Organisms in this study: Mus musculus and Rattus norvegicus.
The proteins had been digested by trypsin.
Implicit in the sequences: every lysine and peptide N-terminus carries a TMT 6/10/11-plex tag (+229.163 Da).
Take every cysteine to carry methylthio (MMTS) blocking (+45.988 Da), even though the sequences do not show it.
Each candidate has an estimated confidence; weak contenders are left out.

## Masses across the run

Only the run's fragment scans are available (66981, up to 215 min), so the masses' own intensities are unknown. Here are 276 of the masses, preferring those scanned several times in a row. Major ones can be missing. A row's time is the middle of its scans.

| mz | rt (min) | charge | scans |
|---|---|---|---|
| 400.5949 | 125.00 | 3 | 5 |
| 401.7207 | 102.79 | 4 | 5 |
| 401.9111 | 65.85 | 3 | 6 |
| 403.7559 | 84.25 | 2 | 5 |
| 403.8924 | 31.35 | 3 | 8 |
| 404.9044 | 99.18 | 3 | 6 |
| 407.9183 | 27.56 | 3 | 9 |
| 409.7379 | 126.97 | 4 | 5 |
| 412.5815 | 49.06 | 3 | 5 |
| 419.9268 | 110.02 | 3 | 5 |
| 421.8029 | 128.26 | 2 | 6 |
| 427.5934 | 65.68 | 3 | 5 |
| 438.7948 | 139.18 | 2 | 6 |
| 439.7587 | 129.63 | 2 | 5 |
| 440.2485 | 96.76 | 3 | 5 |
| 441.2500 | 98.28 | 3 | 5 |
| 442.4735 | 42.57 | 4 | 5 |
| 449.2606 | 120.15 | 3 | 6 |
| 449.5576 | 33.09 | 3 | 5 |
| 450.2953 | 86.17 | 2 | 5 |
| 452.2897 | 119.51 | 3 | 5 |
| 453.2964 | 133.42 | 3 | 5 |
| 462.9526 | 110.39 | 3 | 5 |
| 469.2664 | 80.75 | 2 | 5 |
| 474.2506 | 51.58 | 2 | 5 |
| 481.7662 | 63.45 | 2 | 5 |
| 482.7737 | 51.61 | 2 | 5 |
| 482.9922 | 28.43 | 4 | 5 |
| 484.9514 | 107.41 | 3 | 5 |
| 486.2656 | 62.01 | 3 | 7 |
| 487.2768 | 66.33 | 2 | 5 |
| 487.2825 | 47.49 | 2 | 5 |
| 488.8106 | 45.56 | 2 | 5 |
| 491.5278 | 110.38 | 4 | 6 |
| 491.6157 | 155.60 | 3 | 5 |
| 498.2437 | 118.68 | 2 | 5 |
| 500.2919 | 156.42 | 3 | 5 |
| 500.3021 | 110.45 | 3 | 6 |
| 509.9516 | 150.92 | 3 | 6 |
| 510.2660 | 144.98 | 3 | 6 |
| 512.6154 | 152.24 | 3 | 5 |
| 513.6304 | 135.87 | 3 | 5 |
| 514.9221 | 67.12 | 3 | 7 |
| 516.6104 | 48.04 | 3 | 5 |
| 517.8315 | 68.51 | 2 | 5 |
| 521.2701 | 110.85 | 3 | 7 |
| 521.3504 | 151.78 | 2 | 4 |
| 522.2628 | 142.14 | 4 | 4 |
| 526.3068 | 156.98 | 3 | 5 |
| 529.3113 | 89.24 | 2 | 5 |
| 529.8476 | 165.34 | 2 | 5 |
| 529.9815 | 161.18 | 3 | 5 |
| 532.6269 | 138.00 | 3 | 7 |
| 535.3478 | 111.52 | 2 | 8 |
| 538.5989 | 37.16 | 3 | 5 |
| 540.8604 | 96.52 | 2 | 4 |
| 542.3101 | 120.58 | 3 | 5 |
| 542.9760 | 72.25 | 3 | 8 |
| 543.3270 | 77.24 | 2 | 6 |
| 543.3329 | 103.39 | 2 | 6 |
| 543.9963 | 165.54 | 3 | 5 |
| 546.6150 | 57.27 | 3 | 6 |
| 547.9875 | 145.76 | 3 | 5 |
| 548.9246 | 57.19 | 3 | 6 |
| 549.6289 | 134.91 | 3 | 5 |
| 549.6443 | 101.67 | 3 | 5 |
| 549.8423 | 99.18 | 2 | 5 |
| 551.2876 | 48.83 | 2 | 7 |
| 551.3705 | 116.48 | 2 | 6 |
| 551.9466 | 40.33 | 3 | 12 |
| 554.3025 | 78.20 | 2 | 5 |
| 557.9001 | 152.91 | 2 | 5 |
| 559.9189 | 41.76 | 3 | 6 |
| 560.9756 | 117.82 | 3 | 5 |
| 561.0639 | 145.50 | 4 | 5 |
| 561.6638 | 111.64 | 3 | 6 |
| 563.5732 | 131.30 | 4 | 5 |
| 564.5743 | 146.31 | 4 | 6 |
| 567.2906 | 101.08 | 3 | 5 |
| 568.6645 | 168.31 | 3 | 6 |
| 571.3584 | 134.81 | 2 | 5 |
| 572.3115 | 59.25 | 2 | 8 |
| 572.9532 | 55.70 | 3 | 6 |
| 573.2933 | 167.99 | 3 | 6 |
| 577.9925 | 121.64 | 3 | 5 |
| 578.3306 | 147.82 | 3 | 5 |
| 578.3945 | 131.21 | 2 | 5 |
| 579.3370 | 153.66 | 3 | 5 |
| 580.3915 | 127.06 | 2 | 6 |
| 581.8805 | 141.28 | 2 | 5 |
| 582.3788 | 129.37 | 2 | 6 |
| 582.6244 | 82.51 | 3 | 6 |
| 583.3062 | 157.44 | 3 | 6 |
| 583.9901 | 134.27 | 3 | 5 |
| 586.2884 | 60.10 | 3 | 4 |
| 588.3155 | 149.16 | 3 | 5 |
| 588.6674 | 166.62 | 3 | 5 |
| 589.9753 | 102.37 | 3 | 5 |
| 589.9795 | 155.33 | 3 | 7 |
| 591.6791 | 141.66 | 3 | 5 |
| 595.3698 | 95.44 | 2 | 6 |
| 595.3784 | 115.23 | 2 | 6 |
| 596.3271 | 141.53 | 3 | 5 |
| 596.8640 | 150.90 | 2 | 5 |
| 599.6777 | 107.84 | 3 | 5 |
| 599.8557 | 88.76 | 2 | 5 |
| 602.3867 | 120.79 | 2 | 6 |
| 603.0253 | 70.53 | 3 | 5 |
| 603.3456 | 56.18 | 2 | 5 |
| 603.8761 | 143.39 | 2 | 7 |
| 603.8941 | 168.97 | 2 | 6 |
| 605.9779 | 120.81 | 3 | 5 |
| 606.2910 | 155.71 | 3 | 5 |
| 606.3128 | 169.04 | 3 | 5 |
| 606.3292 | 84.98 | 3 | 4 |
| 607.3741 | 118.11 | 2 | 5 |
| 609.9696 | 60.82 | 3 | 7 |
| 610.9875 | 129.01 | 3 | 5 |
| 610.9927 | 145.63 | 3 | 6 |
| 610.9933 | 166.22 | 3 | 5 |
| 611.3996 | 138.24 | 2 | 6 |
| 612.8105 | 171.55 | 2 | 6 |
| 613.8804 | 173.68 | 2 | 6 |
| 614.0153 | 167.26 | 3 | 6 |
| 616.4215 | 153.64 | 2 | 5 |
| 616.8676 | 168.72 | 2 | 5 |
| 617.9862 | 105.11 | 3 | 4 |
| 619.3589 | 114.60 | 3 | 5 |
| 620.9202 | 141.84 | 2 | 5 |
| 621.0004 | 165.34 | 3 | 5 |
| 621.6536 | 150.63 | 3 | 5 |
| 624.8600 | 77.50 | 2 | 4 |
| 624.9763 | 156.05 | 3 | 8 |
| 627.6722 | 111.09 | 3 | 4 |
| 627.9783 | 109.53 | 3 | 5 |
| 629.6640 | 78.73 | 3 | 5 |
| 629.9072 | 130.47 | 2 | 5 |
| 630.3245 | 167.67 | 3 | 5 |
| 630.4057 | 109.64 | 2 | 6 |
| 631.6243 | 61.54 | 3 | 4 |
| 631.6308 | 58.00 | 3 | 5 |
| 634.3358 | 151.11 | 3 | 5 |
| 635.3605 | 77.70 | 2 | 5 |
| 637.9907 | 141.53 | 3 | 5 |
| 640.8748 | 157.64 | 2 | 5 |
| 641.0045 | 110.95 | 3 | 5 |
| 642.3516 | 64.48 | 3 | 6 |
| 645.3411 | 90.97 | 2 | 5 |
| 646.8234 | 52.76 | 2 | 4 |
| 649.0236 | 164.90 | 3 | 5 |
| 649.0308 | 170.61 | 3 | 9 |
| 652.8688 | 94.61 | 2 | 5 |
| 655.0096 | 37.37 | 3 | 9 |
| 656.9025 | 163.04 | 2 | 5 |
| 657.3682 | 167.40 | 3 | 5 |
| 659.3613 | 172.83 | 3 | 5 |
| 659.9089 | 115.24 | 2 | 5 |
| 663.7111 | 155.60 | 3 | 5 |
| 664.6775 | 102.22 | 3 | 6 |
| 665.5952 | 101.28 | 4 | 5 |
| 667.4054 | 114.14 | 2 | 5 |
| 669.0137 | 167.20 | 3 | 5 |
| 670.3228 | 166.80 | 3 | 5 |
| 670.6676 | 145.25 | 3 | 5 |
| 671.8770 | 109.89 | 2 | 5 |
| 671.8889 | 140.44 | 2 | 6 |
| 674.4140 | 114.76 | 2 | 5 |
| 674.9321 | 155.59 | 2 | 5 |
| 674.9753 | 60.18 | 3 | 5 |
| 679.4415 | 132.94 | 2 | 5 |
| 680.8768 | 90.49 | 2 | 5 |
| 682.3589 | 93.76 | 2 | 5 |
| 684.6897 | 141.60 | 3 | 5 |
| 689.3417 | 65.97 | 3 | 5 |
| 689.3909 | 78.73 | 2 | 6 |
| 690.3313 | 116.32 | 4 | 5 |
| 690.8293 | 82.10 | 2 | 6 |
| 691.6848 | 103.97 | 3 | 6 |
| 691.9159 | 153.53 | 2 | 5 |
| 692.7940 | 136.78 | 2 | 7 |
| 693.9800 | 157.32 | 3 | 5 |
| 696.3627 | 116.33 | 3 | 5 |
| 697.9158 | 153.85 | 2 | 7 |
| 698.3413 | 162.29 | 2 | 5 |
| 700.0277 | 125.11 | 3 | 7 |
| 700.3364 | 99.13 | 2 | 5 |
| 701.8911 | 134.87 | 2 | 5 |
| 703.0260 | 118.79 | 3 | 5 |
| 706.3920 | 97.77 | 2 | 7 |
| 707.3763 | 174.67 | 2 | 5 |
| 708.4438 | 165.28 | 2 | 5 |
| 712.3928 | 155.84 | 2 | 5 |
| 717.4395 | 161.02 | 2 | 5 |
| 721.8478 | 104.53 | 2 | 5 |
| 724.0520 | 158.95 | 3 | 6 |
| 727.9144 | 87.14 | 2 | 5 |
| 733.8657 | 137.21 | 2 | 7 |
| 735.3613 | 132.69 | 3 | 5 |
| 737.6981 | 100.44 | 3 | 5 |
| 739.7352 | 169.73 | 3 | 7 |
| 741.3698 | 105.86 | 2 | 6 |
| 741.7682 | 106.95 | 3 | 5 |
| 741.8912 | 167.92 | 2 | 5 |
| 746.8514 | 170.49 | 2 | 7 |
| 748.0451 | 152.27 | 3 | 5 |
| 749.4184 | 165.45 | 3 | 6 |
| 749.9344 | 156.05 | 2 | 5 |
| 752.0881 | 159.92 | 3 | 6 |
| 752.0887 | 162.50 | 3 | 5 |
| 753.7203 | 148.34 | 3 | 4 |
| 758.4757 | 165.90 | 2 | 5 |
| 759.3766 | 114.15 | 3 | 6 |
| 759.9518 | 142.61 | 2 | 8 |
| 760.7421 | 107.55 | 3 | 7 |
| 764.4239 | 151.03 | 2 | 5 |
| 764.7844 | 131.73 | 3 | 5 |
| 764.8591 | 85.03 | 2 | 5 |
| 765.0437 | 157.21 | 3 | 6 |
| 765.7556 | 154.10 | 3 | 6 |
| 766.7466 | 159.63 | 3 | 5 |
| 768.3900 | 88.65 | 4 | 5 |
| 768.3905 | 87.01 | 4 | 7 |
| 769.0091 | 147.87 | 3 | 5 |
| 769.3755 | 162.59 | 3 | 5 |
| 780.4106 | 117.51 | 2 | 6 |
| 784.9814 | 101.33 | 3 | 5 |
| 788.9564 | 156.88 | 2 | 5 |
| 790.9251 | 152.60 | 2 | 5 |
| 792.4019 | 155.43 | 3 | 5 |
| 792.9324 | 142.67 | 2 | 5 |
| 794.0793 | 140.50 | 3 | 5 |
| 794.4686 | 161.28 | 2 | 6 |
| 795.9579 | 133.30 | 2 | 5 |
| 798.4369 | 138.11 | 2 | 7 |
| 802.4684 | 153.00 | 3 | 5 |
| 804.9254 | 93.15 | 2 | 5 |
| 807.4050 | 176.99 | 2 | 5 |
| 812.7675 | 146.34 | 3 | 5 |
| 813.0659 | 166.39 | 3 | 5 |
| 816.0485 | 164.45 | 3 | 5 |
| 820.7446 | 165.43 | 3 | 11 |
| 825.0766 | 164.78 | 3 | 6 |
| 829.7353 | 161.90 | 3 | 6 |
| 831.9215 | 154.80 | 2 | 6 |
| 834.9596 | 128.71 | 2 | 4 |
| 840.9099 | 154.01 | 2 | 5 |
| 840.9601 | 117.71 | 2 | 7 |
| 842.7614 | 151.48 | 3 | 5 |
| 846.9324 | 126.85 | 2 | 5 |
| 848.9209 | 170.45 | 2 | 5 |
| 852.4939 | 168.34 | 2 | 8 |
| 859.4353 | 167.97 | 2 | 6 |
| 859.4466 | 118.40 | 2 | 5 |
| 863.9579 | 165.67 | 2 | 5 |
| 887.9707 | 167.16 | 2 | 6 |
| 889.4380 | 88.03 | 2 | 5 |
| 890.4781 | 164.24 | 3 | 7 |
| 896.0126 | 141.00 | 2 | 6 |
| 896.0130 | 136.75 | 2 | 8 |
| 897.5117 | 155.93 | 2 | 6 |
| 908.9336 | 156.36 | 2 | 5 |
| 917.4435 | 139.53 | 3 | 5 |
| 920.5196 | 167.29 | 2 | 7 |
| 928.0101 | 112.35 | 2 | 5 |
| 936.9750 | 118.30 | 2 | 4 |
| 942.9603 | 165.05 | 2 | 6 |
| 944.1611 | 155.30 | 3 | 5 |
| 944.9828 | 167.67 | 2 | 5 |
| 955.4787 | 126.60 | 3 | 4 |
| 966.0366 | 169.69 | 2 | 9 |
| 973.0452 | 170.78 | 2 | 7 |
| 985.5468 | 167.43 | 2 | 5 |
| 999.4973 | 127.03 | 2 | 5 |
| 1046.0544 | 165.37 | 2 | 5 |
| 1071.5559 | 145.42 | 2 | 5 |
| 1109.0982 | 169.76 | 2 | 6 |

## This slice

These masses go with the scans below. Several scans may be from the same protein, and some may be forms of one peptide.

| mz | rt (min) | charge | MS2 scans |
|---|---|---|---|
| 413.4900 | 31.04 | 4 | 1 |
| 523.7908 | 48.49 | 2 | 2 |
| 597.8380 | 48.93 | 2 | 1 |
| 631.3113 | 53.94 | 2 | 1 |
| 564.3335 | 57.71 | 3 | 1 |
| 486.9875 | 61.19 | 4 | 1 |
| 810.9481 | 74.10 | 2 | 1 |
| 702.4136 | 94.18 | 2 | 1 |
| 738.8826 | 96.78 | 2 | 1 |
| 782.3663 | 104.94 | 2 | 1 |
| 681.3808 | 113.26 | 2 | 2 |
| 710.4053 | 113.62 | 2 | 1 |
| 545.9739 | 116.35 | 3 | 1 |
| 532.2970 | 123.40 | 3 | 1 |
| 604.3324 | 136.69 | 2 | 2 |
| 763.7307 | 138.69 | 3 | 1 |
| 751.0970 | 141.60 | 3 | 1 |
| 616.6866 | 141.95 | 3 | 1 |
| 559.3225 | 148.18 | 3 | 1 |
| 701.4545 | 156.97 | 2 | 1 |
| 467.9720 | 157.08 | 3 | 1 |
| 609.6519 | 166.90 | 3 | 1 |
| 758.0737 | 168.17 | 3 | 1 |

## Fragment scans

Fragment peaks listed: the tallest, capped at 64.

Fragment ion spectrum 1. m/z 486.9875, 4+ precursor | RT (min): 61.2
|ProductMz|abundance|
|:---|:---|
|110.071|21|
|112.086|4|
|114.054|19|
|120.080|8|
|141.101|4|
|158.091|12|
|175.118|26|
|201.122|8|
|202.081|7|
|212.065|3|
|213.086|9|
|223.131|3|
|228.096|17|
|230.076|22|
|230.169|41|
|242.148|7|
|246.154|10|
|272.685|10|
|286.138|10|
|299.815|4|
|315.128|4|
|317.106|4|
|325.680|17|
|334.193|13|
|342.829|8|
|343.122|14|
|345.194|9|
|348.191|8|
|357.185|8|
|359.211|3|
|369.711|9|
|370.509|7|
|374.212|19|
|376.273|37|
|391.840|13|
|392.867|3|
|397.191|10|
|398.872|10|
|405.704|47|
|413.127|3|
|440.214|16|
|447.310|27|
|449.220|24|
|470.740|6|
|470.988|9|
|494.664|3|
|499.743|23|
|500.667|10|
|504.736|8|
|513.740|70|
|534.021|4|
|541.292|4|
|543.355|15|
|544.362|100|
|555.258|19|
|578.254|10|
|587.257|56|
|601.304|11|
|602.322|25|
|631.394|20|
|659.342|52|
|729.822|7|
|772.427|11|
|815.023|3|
Matched peaks:
110.071,imm. H
112.086,imm. R-NH3
158.091,y1-NH3+
175.118,y1+
230.169,cleaved tag
242.148,b2-H2O++
246.154,y2+
286.138,IGD internal
299.815,b6+++
342.829,b7+++
345.194,b1+
348.191,b4++
357.185,y3-NH3+
374.212,y3+
391.840,b8+++
397.191,b5-NH3++
405.704,b5++
440.214,b6-H2O++
449.220,b6++
470.988,precursor-CH4SO++++
504.736,b7-H2O++
513.740,b7++
541.292,b3-NH3+
578.254,b8-H2O++
587.257,b8++
602.322,y5+
659.342,y6+
729.822,b11++
772.427,y7+
What it could be: {"DRGHDSEM(ox)IGDLQAR": 0.99}
Protein: Rho-associated protein kinase 1 (Rock1, Q63644, Rattus norvegicus)

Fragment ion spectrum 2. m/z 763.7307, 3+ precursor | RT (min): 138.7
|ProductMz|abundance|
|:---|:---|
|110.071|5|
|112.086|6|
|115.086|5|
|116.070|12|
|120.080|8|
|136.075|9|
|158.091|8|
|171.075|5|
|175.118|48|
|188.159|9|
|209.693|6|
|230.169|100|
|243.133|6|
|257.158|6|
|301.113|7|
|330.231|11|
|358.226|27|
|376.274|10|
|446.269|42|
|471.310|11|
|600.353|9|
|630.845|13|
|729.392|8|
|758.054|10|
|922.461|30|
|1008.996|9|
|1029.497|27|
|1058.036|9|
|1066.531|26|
Matched peaks:
112.086,imm. R-NH3
158.091,y1-NH3+
175.118,y1+
230.169,cleaved tag
243.133,LE internal
257.158,y2-NH3+
301.113,AND internal
330.231,a1+
358.226,b1+
446.269,y4+
471.310,b2+
600.353,b3+
630.845,y11++
729.392,b4+
758.054,precursor-NH3+++
922.461,b14++
1029.497,b7+
1058.036,b17++
What it could be: {"QLEEANDLLRTESDTAVR": 0.90}
Protein: Rho-associated protein kinase 1 (Rock1, Q63644, Rattus norvegicus)

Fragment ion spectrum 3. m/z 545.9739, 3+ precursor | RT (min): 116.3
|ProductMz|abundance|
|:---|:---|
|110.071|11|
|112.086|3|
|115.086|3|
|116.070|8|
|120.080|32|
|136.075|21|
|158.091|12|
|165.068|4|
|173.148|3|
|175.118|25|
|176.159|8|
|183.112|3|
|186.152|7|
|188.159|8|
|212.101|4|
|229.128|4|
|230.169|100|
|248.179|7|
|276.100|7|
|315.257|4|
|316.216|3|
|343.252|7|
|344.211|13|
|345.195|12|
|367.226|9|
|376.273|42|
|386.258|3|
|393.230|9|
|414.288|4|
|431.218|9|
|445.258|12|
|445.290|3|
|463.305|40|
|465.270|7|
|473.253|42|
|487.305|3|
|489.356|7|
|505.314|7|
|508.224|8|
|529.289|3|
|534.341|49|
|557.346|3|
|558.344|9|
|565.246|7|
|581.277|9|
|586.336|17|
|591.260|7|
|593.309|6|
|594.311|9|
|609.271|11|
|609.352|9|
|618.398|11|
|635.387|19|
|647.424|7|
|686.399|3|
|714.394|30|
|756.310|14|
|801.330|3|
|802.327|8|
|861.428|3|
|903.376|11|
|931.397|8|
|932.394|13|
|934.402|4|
Matched peaks:
230.169,cleaved tag
316.216,a1+
344.211,b1+
376.273,y1+
445.258,a2+
445.290,y2-H2O+
463.305,y2+
473.253,b2+
534.341,y3+
558.344,a3+
586.336,b3+
647.424,y4+
686.399,a4+
714.394,b4+
861.428,b5+
What it could be: {"NELQM(ox)QLASK": 0.99}
Protein: Rho-associated protein kinase 1 (Rock1, Q63644, Rattus norvegicus)

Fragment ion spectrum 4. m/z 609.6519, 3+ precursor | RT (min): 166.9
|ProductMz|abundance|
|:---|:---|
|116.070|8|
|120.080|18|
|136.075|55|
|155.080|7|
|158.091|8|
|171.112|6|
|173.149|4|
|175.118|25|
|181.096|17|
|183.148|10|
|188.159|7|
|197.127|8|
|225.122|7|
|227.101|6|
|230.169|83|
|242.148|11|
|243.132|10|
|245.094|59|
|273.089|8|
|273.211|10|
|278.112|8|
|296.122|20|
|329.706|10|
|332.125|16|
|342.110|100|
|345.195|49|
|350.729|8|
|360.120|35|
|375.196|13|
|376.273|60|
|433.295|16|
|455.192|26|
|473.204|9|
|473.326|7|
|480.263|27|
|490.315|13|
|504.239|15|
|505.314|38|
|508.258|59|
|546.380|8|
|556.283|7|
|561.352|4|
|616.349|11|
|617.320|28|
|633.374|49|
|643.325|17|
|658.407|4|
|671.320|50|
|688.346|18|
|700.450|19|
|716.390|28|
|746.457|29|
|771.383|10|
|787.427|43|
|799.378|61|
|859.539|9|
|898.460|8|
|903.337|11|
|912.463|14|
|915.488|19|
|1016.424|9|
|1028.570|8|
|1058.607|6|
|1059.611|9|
Matched peaks:
136.075,imm. Y
158.091,y1-NH3+
175.118,y1+
230.169,cleaved tag
345.195,b1+
375.196,y3+
455.192,YYQ internal
480.263,a2+
504.239,y4+
508.258,b2+
617.320,y5+
643.325,a3+
671.320,b3+
716.390,y6+
771.383,a4+
787.427,y7+
799.378,b4+
898.460,y8-NH3+
912.463,b5+
915.488,y8+
1028.570,y9+
What it could be: {"DYYQLQAVLEAER": 0.99}
Protein: Rho-associated protein kinase 1 (Rock1, Q63644, Rattus norvegicus)

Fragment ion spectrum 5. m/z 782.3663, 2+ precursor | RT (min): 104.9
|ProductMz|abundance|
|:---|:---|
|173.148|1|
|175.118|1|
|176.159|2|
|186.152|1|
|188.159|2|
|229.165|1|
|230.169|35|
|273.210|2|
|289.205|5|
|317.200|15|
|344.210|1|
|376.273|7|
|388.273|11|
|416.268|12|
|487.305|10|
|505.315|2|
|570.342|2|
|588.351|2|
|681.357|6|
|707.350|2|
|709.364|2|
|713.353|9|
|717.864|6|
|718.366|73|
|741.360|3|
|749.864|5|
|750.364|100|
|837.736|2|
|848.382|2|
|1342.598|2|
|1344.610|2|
Matched peaks:
230.169,cleaved tag
289.205,a1+
317.200,b1+
376.273,y1+
388.273,a2+
416.268,b2+
487.305,b3+
505.315,y2+
570.342,b4-CH4SO+
588.351,y3-CH4SO+
750.364,precursor-CH4SO++
848.382,b6-CH4SO+
What it could be: {"SVAM(ox)CEM(ox)EK": 0.99}
Protein: Rho-associated protein kinase 1 (Rock1, Q63644, Rattus norvegicus)

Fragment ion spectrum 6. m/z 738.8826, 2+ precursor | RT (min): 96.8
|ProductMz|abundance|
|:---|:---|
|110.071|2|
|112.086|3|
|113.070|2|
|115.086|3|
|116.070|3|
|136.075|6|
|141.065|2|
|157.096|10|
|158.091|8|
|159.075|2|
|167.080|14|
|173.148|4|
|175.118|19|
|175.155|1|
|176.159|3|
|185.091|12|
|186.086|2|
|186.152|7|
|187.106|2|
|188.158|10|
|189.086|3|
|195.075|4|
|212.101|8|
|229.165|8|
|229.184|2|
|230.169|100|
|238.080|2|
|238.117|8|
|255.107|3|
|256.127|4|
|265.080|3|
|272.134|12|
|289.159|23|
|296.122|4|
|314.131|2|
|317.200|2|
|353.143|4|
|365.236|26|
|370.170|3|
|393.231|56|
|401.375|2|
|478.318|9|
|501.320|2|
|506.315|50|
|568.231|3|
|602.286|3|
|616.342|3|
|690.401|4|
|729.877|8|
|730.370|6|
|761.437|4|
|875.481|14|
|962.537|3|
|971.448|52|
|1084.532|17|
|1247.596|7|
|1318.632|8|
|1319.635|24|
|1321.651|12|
Matched peaks:
112.086,imm. R-NH3
136.075,imm. Y
141.065,SA-H2O internal
157.096,PS-CO internal
158.091,y1-NH3+
159.075,SA internal
167.080,PS-H2O internal
175.118,y1+
185.091,PS internal
186.086,AN internal
212.101,NP internal
230.169,cleaved tag
238.117,PSA-H2O internal
256.127,PSA internal
272.134,y2-NH3+
289.159,y2+
296.122,PSE-H2O internal
314.131,PSE internal
365.236,a1+
370.170,PSAN internal
393.231,b1+
478.318,a2+
506.315,b2+
602.286,y5+
690.401,b4+
729.877,precursor-H2O++
730.370,precursor-NH3++
761.437,b5+
875.481,b6+
971.448,y9+
1084.532,y10+
What it could be: {"YLPSANPSENR": 0.99}
Protein: Rho-associated protein kinase 1 (Rock1, Q63644, Rattus norvegicus)

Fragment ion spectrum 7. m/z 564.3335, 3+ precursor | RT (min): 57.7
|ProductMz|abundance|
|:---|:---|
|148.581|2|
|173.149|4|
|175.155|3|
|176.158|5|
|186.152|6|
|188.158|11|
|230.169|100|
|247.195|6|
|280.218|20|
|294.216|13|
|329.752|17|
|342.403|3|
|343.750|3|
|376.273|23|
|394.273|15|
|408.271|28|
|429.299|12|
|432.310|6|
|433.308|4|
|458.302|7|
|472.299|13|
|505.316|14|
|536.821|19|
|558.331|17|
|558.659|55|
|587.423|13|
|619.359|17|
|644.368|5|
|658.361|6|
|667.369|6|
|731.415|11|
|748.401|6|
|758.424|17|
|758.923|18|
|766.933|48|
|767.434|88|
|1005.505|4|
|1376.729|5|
Matched peaks:
230.169,cleaved tag
294.216,b1++
343.750,b2++
376.273,y1+
408.271,b3++
472.299,b4++
505.316,y2+
536.821,b5++
558.331,precursor-H2O+++
558.659,precursor-NH3+++
587.423,b1+
619.359,y3+
658.361,b7++
748.401,y4+
1005.505,y6+
What it could be: {"KVEQENEK": 0.99}
Protein: Rho-associated protein kinase 1 (Rock1, Q63644, Rattus norvegicus)

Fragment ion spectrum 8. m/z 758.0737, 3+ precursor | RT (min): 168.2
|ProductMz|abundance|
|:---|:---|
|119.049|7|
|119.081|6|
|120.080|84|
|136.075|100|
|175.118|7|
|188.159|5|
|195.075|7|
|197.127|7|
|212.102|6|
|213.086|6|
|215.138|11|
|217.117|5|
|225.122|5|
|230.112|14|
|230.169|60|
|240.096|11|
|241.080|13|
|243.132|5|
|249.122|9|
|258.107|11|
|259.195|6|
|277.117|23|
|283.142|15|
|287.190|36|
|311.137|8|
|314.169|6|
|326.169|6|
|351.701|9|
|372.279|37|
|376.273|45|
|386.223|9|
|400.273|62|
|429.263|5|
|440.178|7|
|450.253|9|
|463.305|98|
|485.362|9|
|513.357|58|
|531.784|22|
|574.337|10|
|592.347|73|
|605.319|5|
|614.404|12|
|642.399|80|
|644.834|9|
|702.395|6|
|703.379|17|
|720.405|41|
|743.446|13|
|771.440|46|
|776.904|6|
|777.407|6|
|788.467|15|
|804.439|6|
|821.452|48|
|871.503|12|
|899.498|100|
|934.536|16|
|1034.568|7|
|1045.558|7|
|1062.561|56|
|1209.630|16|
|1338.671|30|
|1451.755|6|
Matched peaks:
120.080,imm. F
136.075,imm. Y
197.127,LT-H2O internal
212.102,TQ-H2O internal
215.138,LT internal
225.122,LE-H2O internal
230.112,TQ internal
230.169,cleaved tag
240.096,EQ-H2O internal
243.132,LE internal
249.122,FE-CO internal
258.107,EQ internal
259.195,a1+
277.117,FE internal
283.142,YF-CO internal
287.190,b1+
311.137,YF internal
351.701,y4-H2O++
372.279,a2+
376.273,y1+
400.273,b2+
440.178,YFE internal
463.305,y2+
485.362,a3+
513.357,b3+
574.337,y3-H2O+
592.347,y3+
614.404,a4+
642.399,b4+
702.395,y4-H2O+
703.379,y4-NH3+
720.405,y4+
743.446,a5+
771.440,b5+
821.452,y5+
871.503,a6+
899.498,b6+
934.536,y6+
1034.568,a7+
1045.558,y7-H2O+
1062.561,b7+
1209.630,b8+
1338.671,b9+
1451.755,b10+
What it could be: {"GILEEQYFELTQESK": 0.99}
Protein: Rho-associated protein kinase 1 (Rock1, Q63644, Rattus norvegicus)

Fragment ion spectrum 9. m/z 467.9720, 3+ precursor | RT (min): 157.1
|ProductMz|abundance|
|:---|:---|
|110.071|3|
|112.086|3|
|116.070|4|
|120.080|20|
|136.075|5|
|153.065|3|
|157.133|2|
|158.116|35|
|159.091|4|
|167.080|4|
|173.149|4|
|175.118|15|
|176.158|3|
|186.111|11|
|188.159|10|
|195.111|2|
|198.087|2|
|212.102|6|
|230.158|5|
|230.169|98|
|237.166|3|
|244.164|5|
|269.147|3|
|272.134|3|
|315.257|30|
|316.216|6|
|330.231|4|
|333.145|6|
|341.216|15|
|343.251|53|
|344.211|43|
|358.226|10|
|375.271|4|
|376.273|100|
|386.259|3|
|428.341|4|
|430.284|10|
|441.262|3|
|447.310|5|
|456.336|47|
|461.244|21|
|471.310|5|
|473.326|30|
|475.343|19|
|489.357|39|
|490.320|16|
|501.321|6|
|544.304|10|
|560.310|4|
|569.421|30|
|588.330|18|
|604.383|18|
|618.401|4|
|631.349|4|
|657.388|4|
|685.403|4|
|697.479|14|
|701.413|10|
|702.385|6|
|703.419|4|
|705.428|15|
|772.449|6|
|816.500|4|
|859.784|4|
Matched peaks:
230.169,cleaved tag
315.257,a1+
343.251,b1+
344.211,y4-H2O++
376.273,y1+
428.341,a2+
456.336,b2+
489.357,y2+
569.421,b3+
618.401,y3+
697.479,b4+
705.428,y4+
What it could be: {"ILLQSELK": 0.99}
Protein: Rho-associated protein kinase 1 (Rock1, Q63644, Rattus norvegicus)
Another precursor seems to contribute: NPFLAAVTANR [z=3] - y1+ 175.118, b2+ 441.262, y4+ 461.244, y5+ 560.310, b3+ 588.330, y6+ 631.349, b4+ 701.413, y7+ 702.385, b5+ 772.449

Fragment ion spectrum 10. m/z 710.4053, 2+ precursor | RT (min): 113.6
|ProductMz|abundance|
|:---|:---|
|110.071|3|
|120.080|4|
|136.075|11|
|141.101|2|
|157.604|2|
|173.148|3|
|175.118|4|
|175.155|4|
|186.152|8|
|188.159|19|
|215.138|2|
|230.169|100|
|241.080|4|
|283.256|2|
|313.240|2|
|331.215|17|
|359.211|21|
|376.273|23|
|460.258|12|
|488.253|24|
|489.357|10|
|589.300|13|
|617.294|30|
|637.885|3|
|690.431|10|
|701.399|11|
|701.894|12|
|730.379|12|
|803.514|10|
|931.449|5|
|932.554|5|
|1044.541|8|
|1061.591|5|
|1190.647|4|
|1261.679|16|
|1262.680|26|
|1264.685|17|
Matched peaks:
230.169,cleaved tag
331.215,a1+
359.211,b1+
376.273,y1+
460.258,a2+
488.253,b2+
489.357,y2+
589.300,a3+
617.294,b3+
690.431,y4+
701.399,precursor-H2O++
701.894,precursor-NH3++
730.379,b4+
803.514,y5+
931.449,b6+
932.554,y6+
1044.541,b7+
1061.591,y7+
What it could be: {"EEEISNLK": 0.99}
Protein: Rho-associated protein kinase 1 (Rock1, Q63644, Rattus norvegicus)

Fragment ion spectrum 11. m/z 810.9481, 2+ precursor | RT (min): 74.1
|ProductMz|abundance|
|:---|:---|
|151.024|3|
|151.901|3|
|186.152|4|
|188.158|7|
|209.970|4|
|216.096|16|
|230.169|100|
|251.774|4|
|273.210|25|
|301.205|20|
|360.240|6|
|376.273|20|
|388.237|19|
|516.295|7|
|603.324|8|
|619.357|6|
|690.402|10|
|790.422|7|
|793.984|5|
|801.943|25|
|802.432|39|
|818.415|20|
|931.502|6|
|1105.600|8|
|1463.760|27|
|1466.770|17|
Matched peaks:
216.096,SQ internal
230.169,cleaved tag
273.210,a1+
301.205,b1+
360.240,a2+
376.273,y1+
388.237,b2+
516.295,b3+
603.324,b4+
619.357,y3+
790.422,a6+
801.943,precursor-H2O++
802.432,precursor-NH3++
818.415,b6+
931.502,b7+
1105.600,y8+
What it could be: {"ASQSSQLANEK": 0.99}
Protein: Rho-associated protein kinase 1 (Rock1, Q63644, Rattus norvegicus)

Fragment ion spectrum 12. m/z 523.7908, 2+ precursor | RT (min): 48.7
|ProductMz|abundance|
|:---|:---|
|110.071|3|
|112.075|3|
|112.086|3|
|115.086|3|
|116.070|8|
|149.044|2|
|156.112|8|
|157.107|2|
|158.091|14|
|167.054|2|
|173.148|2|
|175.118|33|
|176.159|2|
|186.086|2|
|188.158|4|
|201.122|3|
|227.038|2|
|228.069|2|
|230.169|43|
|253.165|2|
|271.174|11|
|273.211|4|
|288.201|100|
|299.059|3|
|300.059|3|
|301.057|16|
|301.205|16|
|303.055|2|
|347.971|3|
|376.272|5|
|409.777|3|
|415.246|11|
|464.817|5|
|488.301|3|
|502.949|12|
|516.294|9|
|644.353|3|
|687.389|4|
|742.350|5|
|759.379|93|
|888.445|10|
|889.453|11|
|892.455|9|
Matched peaks:
112.086,imm. R-NH3
157.107,y1-H2O+
158.091,y1-NH3+
175.118,y1+
230.169,cleaved tag
271.174,y2-NH3+
273.211,a1+
288.201,y2+
301.205,b1+
415.246,b2+
488.301,a3+
516.294,b3+
644.353,b4+
742.350,b5-NH3+
759.379,b5+
What it could be: {"ANTQDLR": 0.99}
Protein: Rho-associated protein kinase 1 (Rock1, Q63644, Rattus norvegicus)

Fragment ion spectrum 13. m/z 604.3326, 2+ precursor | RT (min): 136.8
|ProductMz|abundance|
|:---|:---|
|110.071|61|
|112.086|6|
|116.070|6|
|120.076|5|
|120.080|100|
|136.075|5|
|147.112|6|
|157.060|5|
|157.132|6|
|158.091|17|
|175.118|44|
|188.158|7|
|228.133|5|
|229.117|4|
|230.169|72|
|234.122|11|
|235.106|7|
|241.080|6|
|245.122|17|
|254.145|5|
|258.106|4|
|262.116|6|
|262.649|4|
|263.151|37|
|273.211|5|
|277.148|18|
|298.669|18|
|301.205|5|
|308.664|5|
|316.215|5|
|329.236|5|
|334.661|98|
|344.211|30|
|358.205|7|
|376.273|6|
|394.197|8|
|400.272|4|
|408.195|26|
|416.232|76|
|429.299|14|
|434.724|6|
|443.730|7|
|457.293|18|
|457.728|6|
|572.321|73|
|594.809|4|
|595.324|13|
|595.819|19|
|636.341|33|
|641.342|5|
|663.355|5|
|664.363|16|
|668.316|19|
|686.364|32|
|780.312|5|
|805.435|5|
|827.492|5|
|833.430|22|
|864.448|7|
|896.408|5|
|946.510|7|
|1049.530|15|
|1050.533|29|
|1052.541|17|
Matched peaks:
112.086,imm. R-NH3
120.080,imm. F
158.091,y1-NH3+
175.118,y1+
230.169,cleaved tag
245.122,y2-NH3+
316.215,a1+
344.211,b1+
358.205,y3-NH3+
429.299,a2+
457.293,b2+
572.321,b3+
595.324,precursor-H2O++
595.819,precursor-NH3++
636.341,y5+
686.364,b4+
805.435,a5+
833.430,b5+
864.448,y7+
946.510,b6+
What it could be: {"NIDNFLSR": 0.99}
Protein: Rho-associated protein kinase 1 (Rock1, Q63644, Rattus norvegicus)

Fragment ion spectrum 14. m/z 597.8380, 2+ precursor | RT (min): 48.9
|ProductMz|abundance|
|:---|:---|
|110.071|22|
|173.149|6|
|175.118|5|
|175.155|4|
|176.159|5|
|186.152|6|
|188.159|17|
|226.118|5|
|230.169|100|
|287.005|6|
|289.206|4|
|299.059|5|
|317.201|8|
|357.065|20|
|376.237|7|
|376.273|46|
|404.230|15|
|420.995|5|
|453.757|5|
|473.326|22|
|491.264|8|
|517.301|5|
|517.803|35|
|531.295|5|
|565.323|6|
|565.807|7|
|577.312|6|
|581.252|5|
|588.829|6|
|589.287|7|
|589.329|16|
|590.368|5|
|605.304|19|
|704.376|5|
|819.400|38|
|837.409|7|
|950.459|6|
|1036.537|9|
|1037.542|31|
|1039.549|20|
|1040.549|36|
Matched peaks:
230.169,cleaved tag
289.206,a1+
317.201,b1+
376.237,a2+
376.273,y1+
404.230,b2+
491.264,b3+
577.312,a4+
588.829,precursor-H2O++
589.329,precursor-NH3++
590.368,y3+
605.304,b4+
704.376,b5+
819.400,b6+
What it could be: {"SSSNVDK": 0.99}
Protein: Rho-associated protein kinase 1 (Rock1, Q63644, Rattus norvegicus)

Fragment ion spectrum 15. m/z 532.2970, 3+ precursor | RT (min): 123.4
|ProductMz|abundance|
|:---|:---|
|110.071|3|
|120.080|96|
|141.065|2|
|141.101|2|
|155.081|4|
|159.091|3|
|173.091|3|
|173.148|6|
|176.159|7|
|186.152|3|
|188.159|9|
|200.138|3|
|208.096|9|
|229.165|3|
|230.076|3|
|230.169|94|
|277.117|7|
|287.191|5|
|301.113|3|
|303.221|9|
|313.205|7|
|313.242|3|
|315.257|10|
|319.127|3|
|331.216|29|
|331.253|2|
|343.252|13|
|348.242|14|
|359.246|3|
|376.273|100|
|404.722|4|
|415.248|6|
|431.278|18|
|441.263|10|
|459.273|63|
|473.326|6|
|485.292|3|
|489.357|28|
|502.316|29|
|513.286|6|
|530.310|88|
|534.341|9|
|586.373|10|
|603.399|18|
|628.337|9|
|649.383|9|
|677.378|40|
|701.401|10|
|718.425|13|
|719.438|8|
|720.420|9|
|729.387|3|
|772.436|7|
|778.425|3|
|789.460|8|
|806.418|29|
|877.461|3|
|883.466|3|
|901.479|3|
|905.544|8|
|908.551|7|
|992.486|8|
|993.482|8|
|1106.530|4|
Matched peaks:
120.080,imm. F
230.076,DN internal
230.169,cleaved tag
277.117,FE internal
301.113,ADN internal
303.221,a1+
331.216,b1+
359.246,y1-NH3+
376.273,y1+
431.278,a2+
441.263,b2-H2O+
459.273,b2+
489.357,y2+
502.316,a3+
513.286,b3-NH3+
530.310,b3+
586.373,y3-NH3+
603.399,y3+
649.383,a4+
677.378,b4+
701.401,y4-NH3+
718.425,y4+
772.436,y5-NH3+
778.425,a5+
789.460,y5+
806.418,b5+
877.461,b6+
901.479,y6-NH3+
992.486,b7+
993.482,b7+ isotope
1106.530,b8+
What it could be: {"TQAFEADNLK": 0.99}
Protein: Rho-associated protein kinase 1 (Rock1, Q63644, Rattus norvegicus)

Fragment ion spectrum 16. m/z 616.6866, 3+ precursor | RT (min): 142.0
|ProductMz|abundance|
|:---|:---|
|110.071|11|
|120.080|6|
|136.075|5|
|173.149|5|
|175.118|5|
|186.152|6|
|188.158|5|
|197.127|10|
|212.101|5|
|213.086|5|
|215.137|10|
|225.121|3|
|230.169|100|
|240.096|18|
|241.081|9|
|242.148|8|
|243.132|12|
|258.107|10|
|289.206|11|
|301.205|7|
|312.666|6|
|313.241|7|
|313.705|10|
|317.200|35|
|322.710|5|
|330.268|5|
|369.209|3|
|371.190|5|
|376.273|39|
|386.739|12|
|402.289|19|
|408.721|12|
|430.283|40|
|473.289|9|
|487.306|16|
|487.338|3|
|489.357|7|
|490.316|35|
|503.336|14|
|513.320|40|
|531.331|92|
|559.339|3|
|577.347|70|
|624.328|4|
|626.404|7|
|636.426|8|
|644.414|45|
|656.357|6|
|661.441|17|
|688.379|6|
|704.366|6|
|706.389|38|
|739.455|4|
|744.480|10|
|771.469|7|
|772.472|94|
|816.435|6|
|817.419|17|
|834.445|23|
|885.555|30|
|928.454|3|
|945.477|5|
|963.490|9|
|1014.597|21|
Matched peaks:
197.127,LT-H2O internal
215.137,LT internal
225.121,LE-H2O internal
230.169,cleaved tag
240.096,EQ-H2O internal
242.148,LQ internal
243.132,LE internal
258.107,EQ internal
289.206,a1+
317.200,b1+
371.190,QLE internal
376.273,y1+
402.289,a2+
408.721,y5-H2O++
430.283,b2+
473.289,y2-NH3+
490.316,y2+
503.336,a3+
513.320,b3-H2O+
531.331,b3+
559.339,y3-H2O+
577.347,y3+
626.404,b4-H2O+
644.414,b4+
688.379,y4-H2O+
706.389,y4+
744.480,a5+
772.472,b5+
816.435,y5-H2O+
817.419,y5-NH3+
834.445,y5+
885.555,b6+
945.477,y6-H2O+
963.490,y6+
1014.597,b7+
What it could be: {"SLTLQLEQESNK": 0.99}
Protein: Rho-associated protein kinase 1 (Rock1, Q63644, Rattus norvegicus)

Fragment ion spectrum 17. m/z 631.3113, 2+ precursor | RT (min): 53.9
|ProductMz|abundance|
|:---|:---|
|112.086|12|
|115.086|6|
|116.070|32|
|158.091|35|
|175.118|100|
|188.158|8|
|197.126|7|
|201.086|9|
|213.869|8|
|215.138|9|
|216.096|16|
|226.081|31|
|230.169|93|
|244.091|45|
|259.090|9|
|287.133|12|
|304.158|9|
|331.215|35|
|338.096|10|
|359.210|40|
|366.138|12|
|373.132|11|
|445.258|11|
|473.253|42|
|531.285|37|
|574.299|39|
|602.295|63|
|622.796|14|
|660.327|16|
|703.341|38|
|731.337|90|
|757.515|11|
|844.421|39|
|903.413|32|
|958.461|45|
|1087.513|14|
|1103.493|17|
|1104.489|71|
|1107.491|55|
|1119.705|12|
Matched peaks:
112.086,imm. R-NH3
158.091,y1-NH3+
175.118,y1+
216.096,NE-CO internal
226.081,NE-H2O internal
230.169,cleaved tag
244.091,NE internal
259.090,EE internal
287.133,y2-NH3+
304.158,y2+
331.215,a1+
359.210,b1+
373.132,NEE internal
445.258,a2+
473.253,b2+
531.285,y4+
574.299,a3+
602.295,b3+
622.796,precursor-NH3++
660.327,y5+
703.341,a4+
731.337,b4+
844.421,b5+
903.413,y7+
958.461,b6+
1087.513,b7+
What it could be: {"ENEELNER": 0.99}
Protein: Rho-associated protein kinase 1 (Rock1, Q63644, Rattus norvegicus)

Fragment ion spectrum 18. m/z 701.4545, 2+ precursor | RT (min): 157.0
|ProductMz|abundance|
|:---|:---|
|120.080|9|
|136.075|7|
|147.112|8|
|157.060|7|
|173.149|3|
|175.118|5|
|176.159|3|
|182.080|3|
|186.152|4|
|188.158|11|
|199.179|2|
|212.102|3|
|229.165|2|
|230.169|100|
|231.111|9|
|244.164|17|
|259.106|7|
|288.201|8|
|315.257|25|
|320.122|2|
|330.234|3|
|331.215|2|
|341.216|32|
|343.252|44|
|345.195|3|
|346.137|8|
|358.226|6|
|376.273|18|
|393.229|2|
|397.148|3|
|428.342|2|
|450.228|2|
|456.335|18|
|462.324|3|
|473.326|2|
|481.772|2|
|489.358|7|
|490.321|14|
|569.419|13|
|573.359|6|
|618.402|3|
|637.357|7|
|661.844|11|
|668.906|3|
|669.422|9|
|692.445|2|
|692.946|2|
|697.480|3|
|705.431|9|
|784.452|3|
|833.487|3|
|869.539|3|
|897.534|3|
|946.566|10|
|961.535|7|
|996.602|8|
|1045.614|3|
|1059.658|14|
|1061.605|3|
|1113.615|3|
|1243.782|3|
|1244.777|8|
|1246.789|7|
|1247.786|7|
Same neutral mass as scan 9, in a different charge state and at about the same time. The peaks in common include that scan's b1+, b2+, b3+, b4+, y1+, y2+, y3+ and y4+.
Matched peaks:
230.169,cleaved tag
315.257,a1+
343.252,b1+
376.273,y1+
428.342,a2+
456.335,b2+
489.358,y2+
569.419,b3+
618.402,y3+
692.445,precursor-H2O++
692.946,precursor-NH3++
697.480,b4+
705.431,y4+
833.487,y5+
946.566,y6+
1059.658,y7+
What it could be: {"ILLQSELK": 0.99}
Protein: Rho-associated protein kinase 1 (Rock1, Q63644, Rattus norvegicus)

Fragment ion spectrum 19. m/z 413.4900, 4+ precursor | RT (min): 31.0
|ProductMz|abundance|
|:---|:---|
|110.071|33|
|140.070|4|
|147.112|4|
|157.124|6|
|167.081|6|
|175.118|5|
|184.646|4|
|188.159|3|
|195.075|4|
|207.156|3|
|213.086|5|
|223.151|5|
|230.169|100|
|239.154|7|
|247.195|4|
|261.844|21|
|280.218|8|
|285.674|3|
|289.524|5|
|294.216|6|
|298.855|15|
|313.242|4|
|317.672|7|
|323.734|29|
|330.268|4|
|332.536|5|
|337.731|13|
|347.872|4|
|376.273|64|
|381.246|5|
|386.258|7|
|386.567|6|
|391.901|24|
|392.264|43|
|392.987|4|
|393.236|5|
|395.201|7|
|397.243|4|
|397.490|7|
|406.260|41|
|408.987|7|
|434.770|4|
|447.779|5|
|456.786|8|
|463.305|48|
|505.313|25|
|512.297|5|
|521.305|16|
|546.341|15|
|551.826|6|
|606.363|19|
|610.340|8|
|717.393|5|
Matched peaks:
110.071,imm. H
223.151,y2-H2O++
230.169,cleaved tag
294.216,b1++
337.731,b2++
347.872,b5+++
376.273,y1+
397.490,precursor-CH4SO++++
406.260,b3++
408.987,precursor-H2O++++
447.779,b4-H2O++
456.786,b4++
463.305,y2+
512.297,b5-H2O++
521.305,b5++
546.341,y3-CH4SO+
610.340,y3+
What it could be: {"KSHTEM(ox)SK": 0.99}
Protein: Rho-associated protein kinase 1 (Rock1, Q63644, Rattus norvegicus)

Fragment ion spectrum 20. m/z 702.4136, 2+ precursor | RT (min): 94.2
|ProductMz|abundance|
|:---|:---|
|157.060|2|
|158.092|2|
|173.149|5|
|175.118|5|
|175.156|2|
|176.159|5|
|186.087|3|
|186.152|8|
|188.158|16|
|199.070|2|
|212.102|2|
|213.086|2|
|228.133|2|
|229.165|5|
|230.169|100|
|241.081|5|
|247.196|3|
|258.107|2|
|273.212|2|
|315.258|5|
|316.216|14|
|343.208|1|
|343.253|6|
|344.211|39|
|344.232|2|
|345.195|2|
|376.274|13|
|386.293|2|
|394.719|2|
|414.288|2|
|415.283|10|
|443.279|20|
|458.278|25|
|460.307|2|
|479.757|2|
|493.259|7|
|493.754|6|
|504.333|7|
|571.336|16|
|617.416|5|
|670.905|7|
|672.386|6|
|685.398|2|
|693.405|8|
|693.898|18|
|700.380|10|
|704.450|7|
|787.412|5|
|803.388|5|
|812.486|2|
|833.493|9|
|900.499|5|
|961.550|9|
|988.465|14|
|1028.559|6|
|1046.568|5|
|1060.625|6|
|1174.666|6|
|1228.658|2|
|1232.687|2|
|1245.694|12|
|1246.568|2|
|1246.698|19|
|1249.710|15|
Matched peaks:
230.169,cleaved tag
316.216,a1+
344.211,b1+
376.274,y1+
415.283,a2+
443.279,b2+
504.333,y2+
571.336,b3+
617.416,y3+
672.386,a4+
693.405,precursor-H2O++
693.898,precursor-NH3++
700.380,b4+
704.450,y4+
787.412,b5+
833.493,y5+
900.499,b6+
961.550,y6+
1028.559,b7+
1060.625,y7+
What it could be: {"NVQESLQK": 0.99}
Protein: Rho-associated protein kinase 1 (Rock1, Q63644, Rattus norvegicus)

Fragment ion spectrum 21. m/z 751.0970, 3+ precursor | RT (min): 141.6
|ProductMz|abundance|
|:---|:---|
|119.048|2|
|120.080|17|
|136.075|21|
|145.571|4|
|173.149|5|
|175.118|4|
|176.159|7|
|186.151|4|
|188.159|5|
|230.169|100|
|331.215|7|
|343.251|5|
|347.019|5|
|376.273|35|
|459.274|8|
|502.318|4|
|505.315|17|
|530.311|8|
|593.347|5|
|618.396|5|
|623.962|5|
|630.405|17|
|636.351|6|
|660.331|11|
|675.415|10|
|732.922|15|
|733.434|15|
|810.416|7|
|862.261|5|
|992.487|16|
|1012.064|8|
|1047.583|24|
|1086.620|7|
Compared with scan 15, the neutral mass is about 656.40 Da heavier. Recurring here: that scan's b1+, b2+, b3+, b7+ and y1+.
Matched peaks:
120.080,imm. F
230.169,cleaved tag
331.215,b1+
376.273,y1+
459.274,b2+
502.318,a3+
505.315,y2+
530.311,b3+
618.396,y3+
630.405,y7++
675.415,y4+
992.487,b7+
What it could be: {"TQAFEADNLKGLEK": 0.99}
Protein: Rho-associated protein kinase 1 (Rock1, Q63644, Rattus norvegicus)

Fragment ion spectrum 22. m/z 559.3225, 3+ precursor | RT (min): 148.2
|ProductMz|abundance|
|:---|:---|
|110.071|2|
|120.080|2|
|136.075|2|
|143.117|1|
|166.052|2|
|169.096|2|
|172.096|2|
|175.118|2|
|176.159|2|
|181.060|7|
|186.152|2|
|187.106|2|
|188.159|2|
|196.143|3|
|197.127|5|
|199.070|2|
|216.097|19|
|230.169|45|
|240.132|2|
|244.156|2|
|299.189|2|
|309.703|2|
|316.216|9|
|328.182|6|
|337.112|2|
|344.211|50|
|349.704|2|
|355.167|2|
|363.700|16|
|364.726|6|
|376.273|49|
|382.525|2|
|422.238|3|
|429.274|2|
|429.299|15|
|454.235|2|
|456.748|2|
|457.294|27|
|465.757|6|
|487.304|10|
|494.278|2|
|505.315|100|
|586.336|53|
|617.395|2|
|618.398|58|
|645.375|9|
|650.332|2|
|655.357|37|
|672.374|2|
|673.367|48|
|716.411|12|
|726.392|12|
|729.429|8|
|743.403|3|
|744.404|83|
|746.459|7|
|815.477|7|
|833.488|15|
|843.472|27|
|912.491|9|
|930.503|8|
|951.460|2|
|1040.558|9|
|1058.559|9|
Matched peaks:
169.096,VS-H2O internal
187.106,VS internal
216.097,SQ internal
230.169,cleaved tag
244.156,y2-H2O++
309.703,y3++
316.216,a1+
344.211,b1+
364.726,y4-H2O++
376.273,y1+
429.299,a2+
457.294,b2+
487.304,y2-H2O+
505.315,y2+
586.336,b3+
618.398,y3+
645.375,a4+
655.357,b4-H2O+
673.367,b4+
716.411,a5+
726.392,b5-H2O+
729.429,y4-NH3+
744.404,b5+
746.459,y4+
815.477,y5-H2O+
833.488,y5+
843.472,b6+
912.491,b7-H2O+
930.503,b7+
1040.558,b8-H2O+
1058.559,b8+
What it could be: {"NLESAVSQIEK": 0.99}
Protein: Rho-associated protein kinase 1 (Rock1, Q63644, Rattus norvegicus)

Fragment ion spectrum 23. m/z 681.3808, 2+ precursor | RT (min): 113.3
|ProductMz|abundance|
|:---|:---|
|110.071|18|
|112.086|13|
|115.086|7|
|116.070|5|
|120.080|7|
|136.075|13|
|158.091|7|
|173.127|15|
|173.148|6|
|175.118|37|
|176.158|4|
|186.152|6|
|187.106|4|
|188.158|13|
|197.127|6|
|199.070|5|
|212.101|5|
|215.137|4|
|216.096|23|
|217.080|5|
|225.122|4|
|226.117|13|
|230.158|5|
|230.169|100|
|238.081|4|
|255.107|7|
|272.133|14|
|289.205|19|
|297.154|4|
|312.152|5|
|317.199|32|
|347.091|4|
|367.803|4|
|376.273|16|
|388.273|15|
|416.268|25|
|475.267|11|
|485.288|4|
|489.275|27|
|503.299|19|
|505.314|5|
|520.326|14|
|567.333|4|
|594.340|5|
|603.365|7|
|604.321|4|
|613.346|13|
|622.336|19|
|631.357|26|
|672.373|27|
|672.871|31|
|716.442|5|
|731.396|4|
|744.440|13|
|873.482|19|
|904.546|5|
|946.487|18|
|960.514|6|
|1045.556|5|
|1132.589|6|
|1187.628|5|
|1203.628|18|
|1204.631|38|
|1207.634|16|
Matched peaks:
112.086,imm. R-NH3
158.091,y1-NH3+
175.118,y1+
187.106,VS internal
199.070,ES-H2O internal
216.096,SQ internal
217.080,ES internal
230.169,cleaved tag
272.133,y2-NH3+
289.205,a1+
317.199,b1+
388.273,a2+
416.268,b2+
485.288,b3-H2O+
489.275,y4+
503.299,b3+
603.365,a4+
613.346,b4-H2O+
631.357,b4+
672.373,precursor-H2O++
672.871,precursor-NH3++
716.442,a5+
731.396,y6+
744.440,b5+
873.482,b6+
946.487,y8+
960.514,b7+
1045.556,y9+
1187.628,b9+
What it could be: {"SVSQLESLNR": 0.99}
Protein: Rho-associated protein kinase 1 (Rock1, Q63644, Rattus norvegicus)

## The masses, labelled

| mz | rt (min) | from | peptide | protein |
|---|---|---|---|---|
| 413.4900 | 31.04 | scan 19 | KSHTEM(ox)SK | Rock1 |
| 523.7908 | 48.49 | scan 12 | ANTQDLR | Rock1 |
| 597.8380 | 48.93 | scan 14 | SSSNVDK | Rock1 |
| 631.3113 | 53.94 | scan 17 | ENEELNER | Rock1 |
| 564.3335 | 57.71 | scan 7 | KVEQENEK | Rock1 |
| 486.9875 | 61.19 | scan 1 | DRGHDSEM(ox)IGDLQAR | Rock1 |
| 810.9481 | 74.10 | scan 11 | ASQSSQLANEK | Rock1 |
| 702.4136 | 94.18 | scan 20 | NVQESLQK | Rock1 |
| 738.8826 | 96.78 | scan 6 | YLPSANPSENR | Rock1 |
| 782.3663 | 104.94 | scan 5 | SVAM(ox)CEM(ox)EK | Rock1 |
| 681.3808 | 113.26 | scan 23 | SVSQLESLNR | Rock1 |
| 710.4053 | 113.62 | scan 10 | EEEISNLK | Rock1 |
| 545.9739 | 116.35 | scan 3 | NELQM(ox)QLASK | Rock1 |
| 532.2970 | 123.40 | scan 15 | TQAFEADNLK | Rock1 |
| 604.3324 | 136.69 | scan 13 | NIDNFLSR | Rock1 |
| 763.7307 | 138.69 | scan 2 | QLEEANDLLRTESDTAVR | Rock1 |
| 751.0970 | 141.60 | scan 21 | TQAFEADNLKGLEK | Rock1 |
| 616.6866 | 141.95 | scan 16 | SLTLQLEQESNK | Rock1 |
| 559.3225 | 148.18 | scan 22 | NLESAVSQIEK | Rock1 |
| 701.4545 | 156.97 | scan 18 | ILLQSELK | Rock1 |
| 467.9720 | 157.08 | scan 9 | ILLQSELK | Rock1 |
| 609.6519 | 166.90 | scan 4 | DYYQLQAVLEAER | Rock1 |
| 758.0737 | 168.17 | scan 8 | GILEEQYFELTQESK | Rock1 |

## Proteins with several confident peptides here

- Scans 1, 2, 3, 4, 5, 6, 7, 8, 9, 10, 11, 12, 13, 14, 15, 16, 17, 18, 19, 20, 21, 22 and 23: 22 peptides of Rho-associated protein kinase 1 (Rock1, Q63644, Rattus norvegicus). These scans cover residues 51-58, 405-430, 476-486, 501-508, 529-539, 546-563, 566-583, 602-614, 616-630, 710-718, 771-782, 784-805, 907-921, 958-965, 978-985, 1022-1028 and 1074-1083 of its 1369 residues.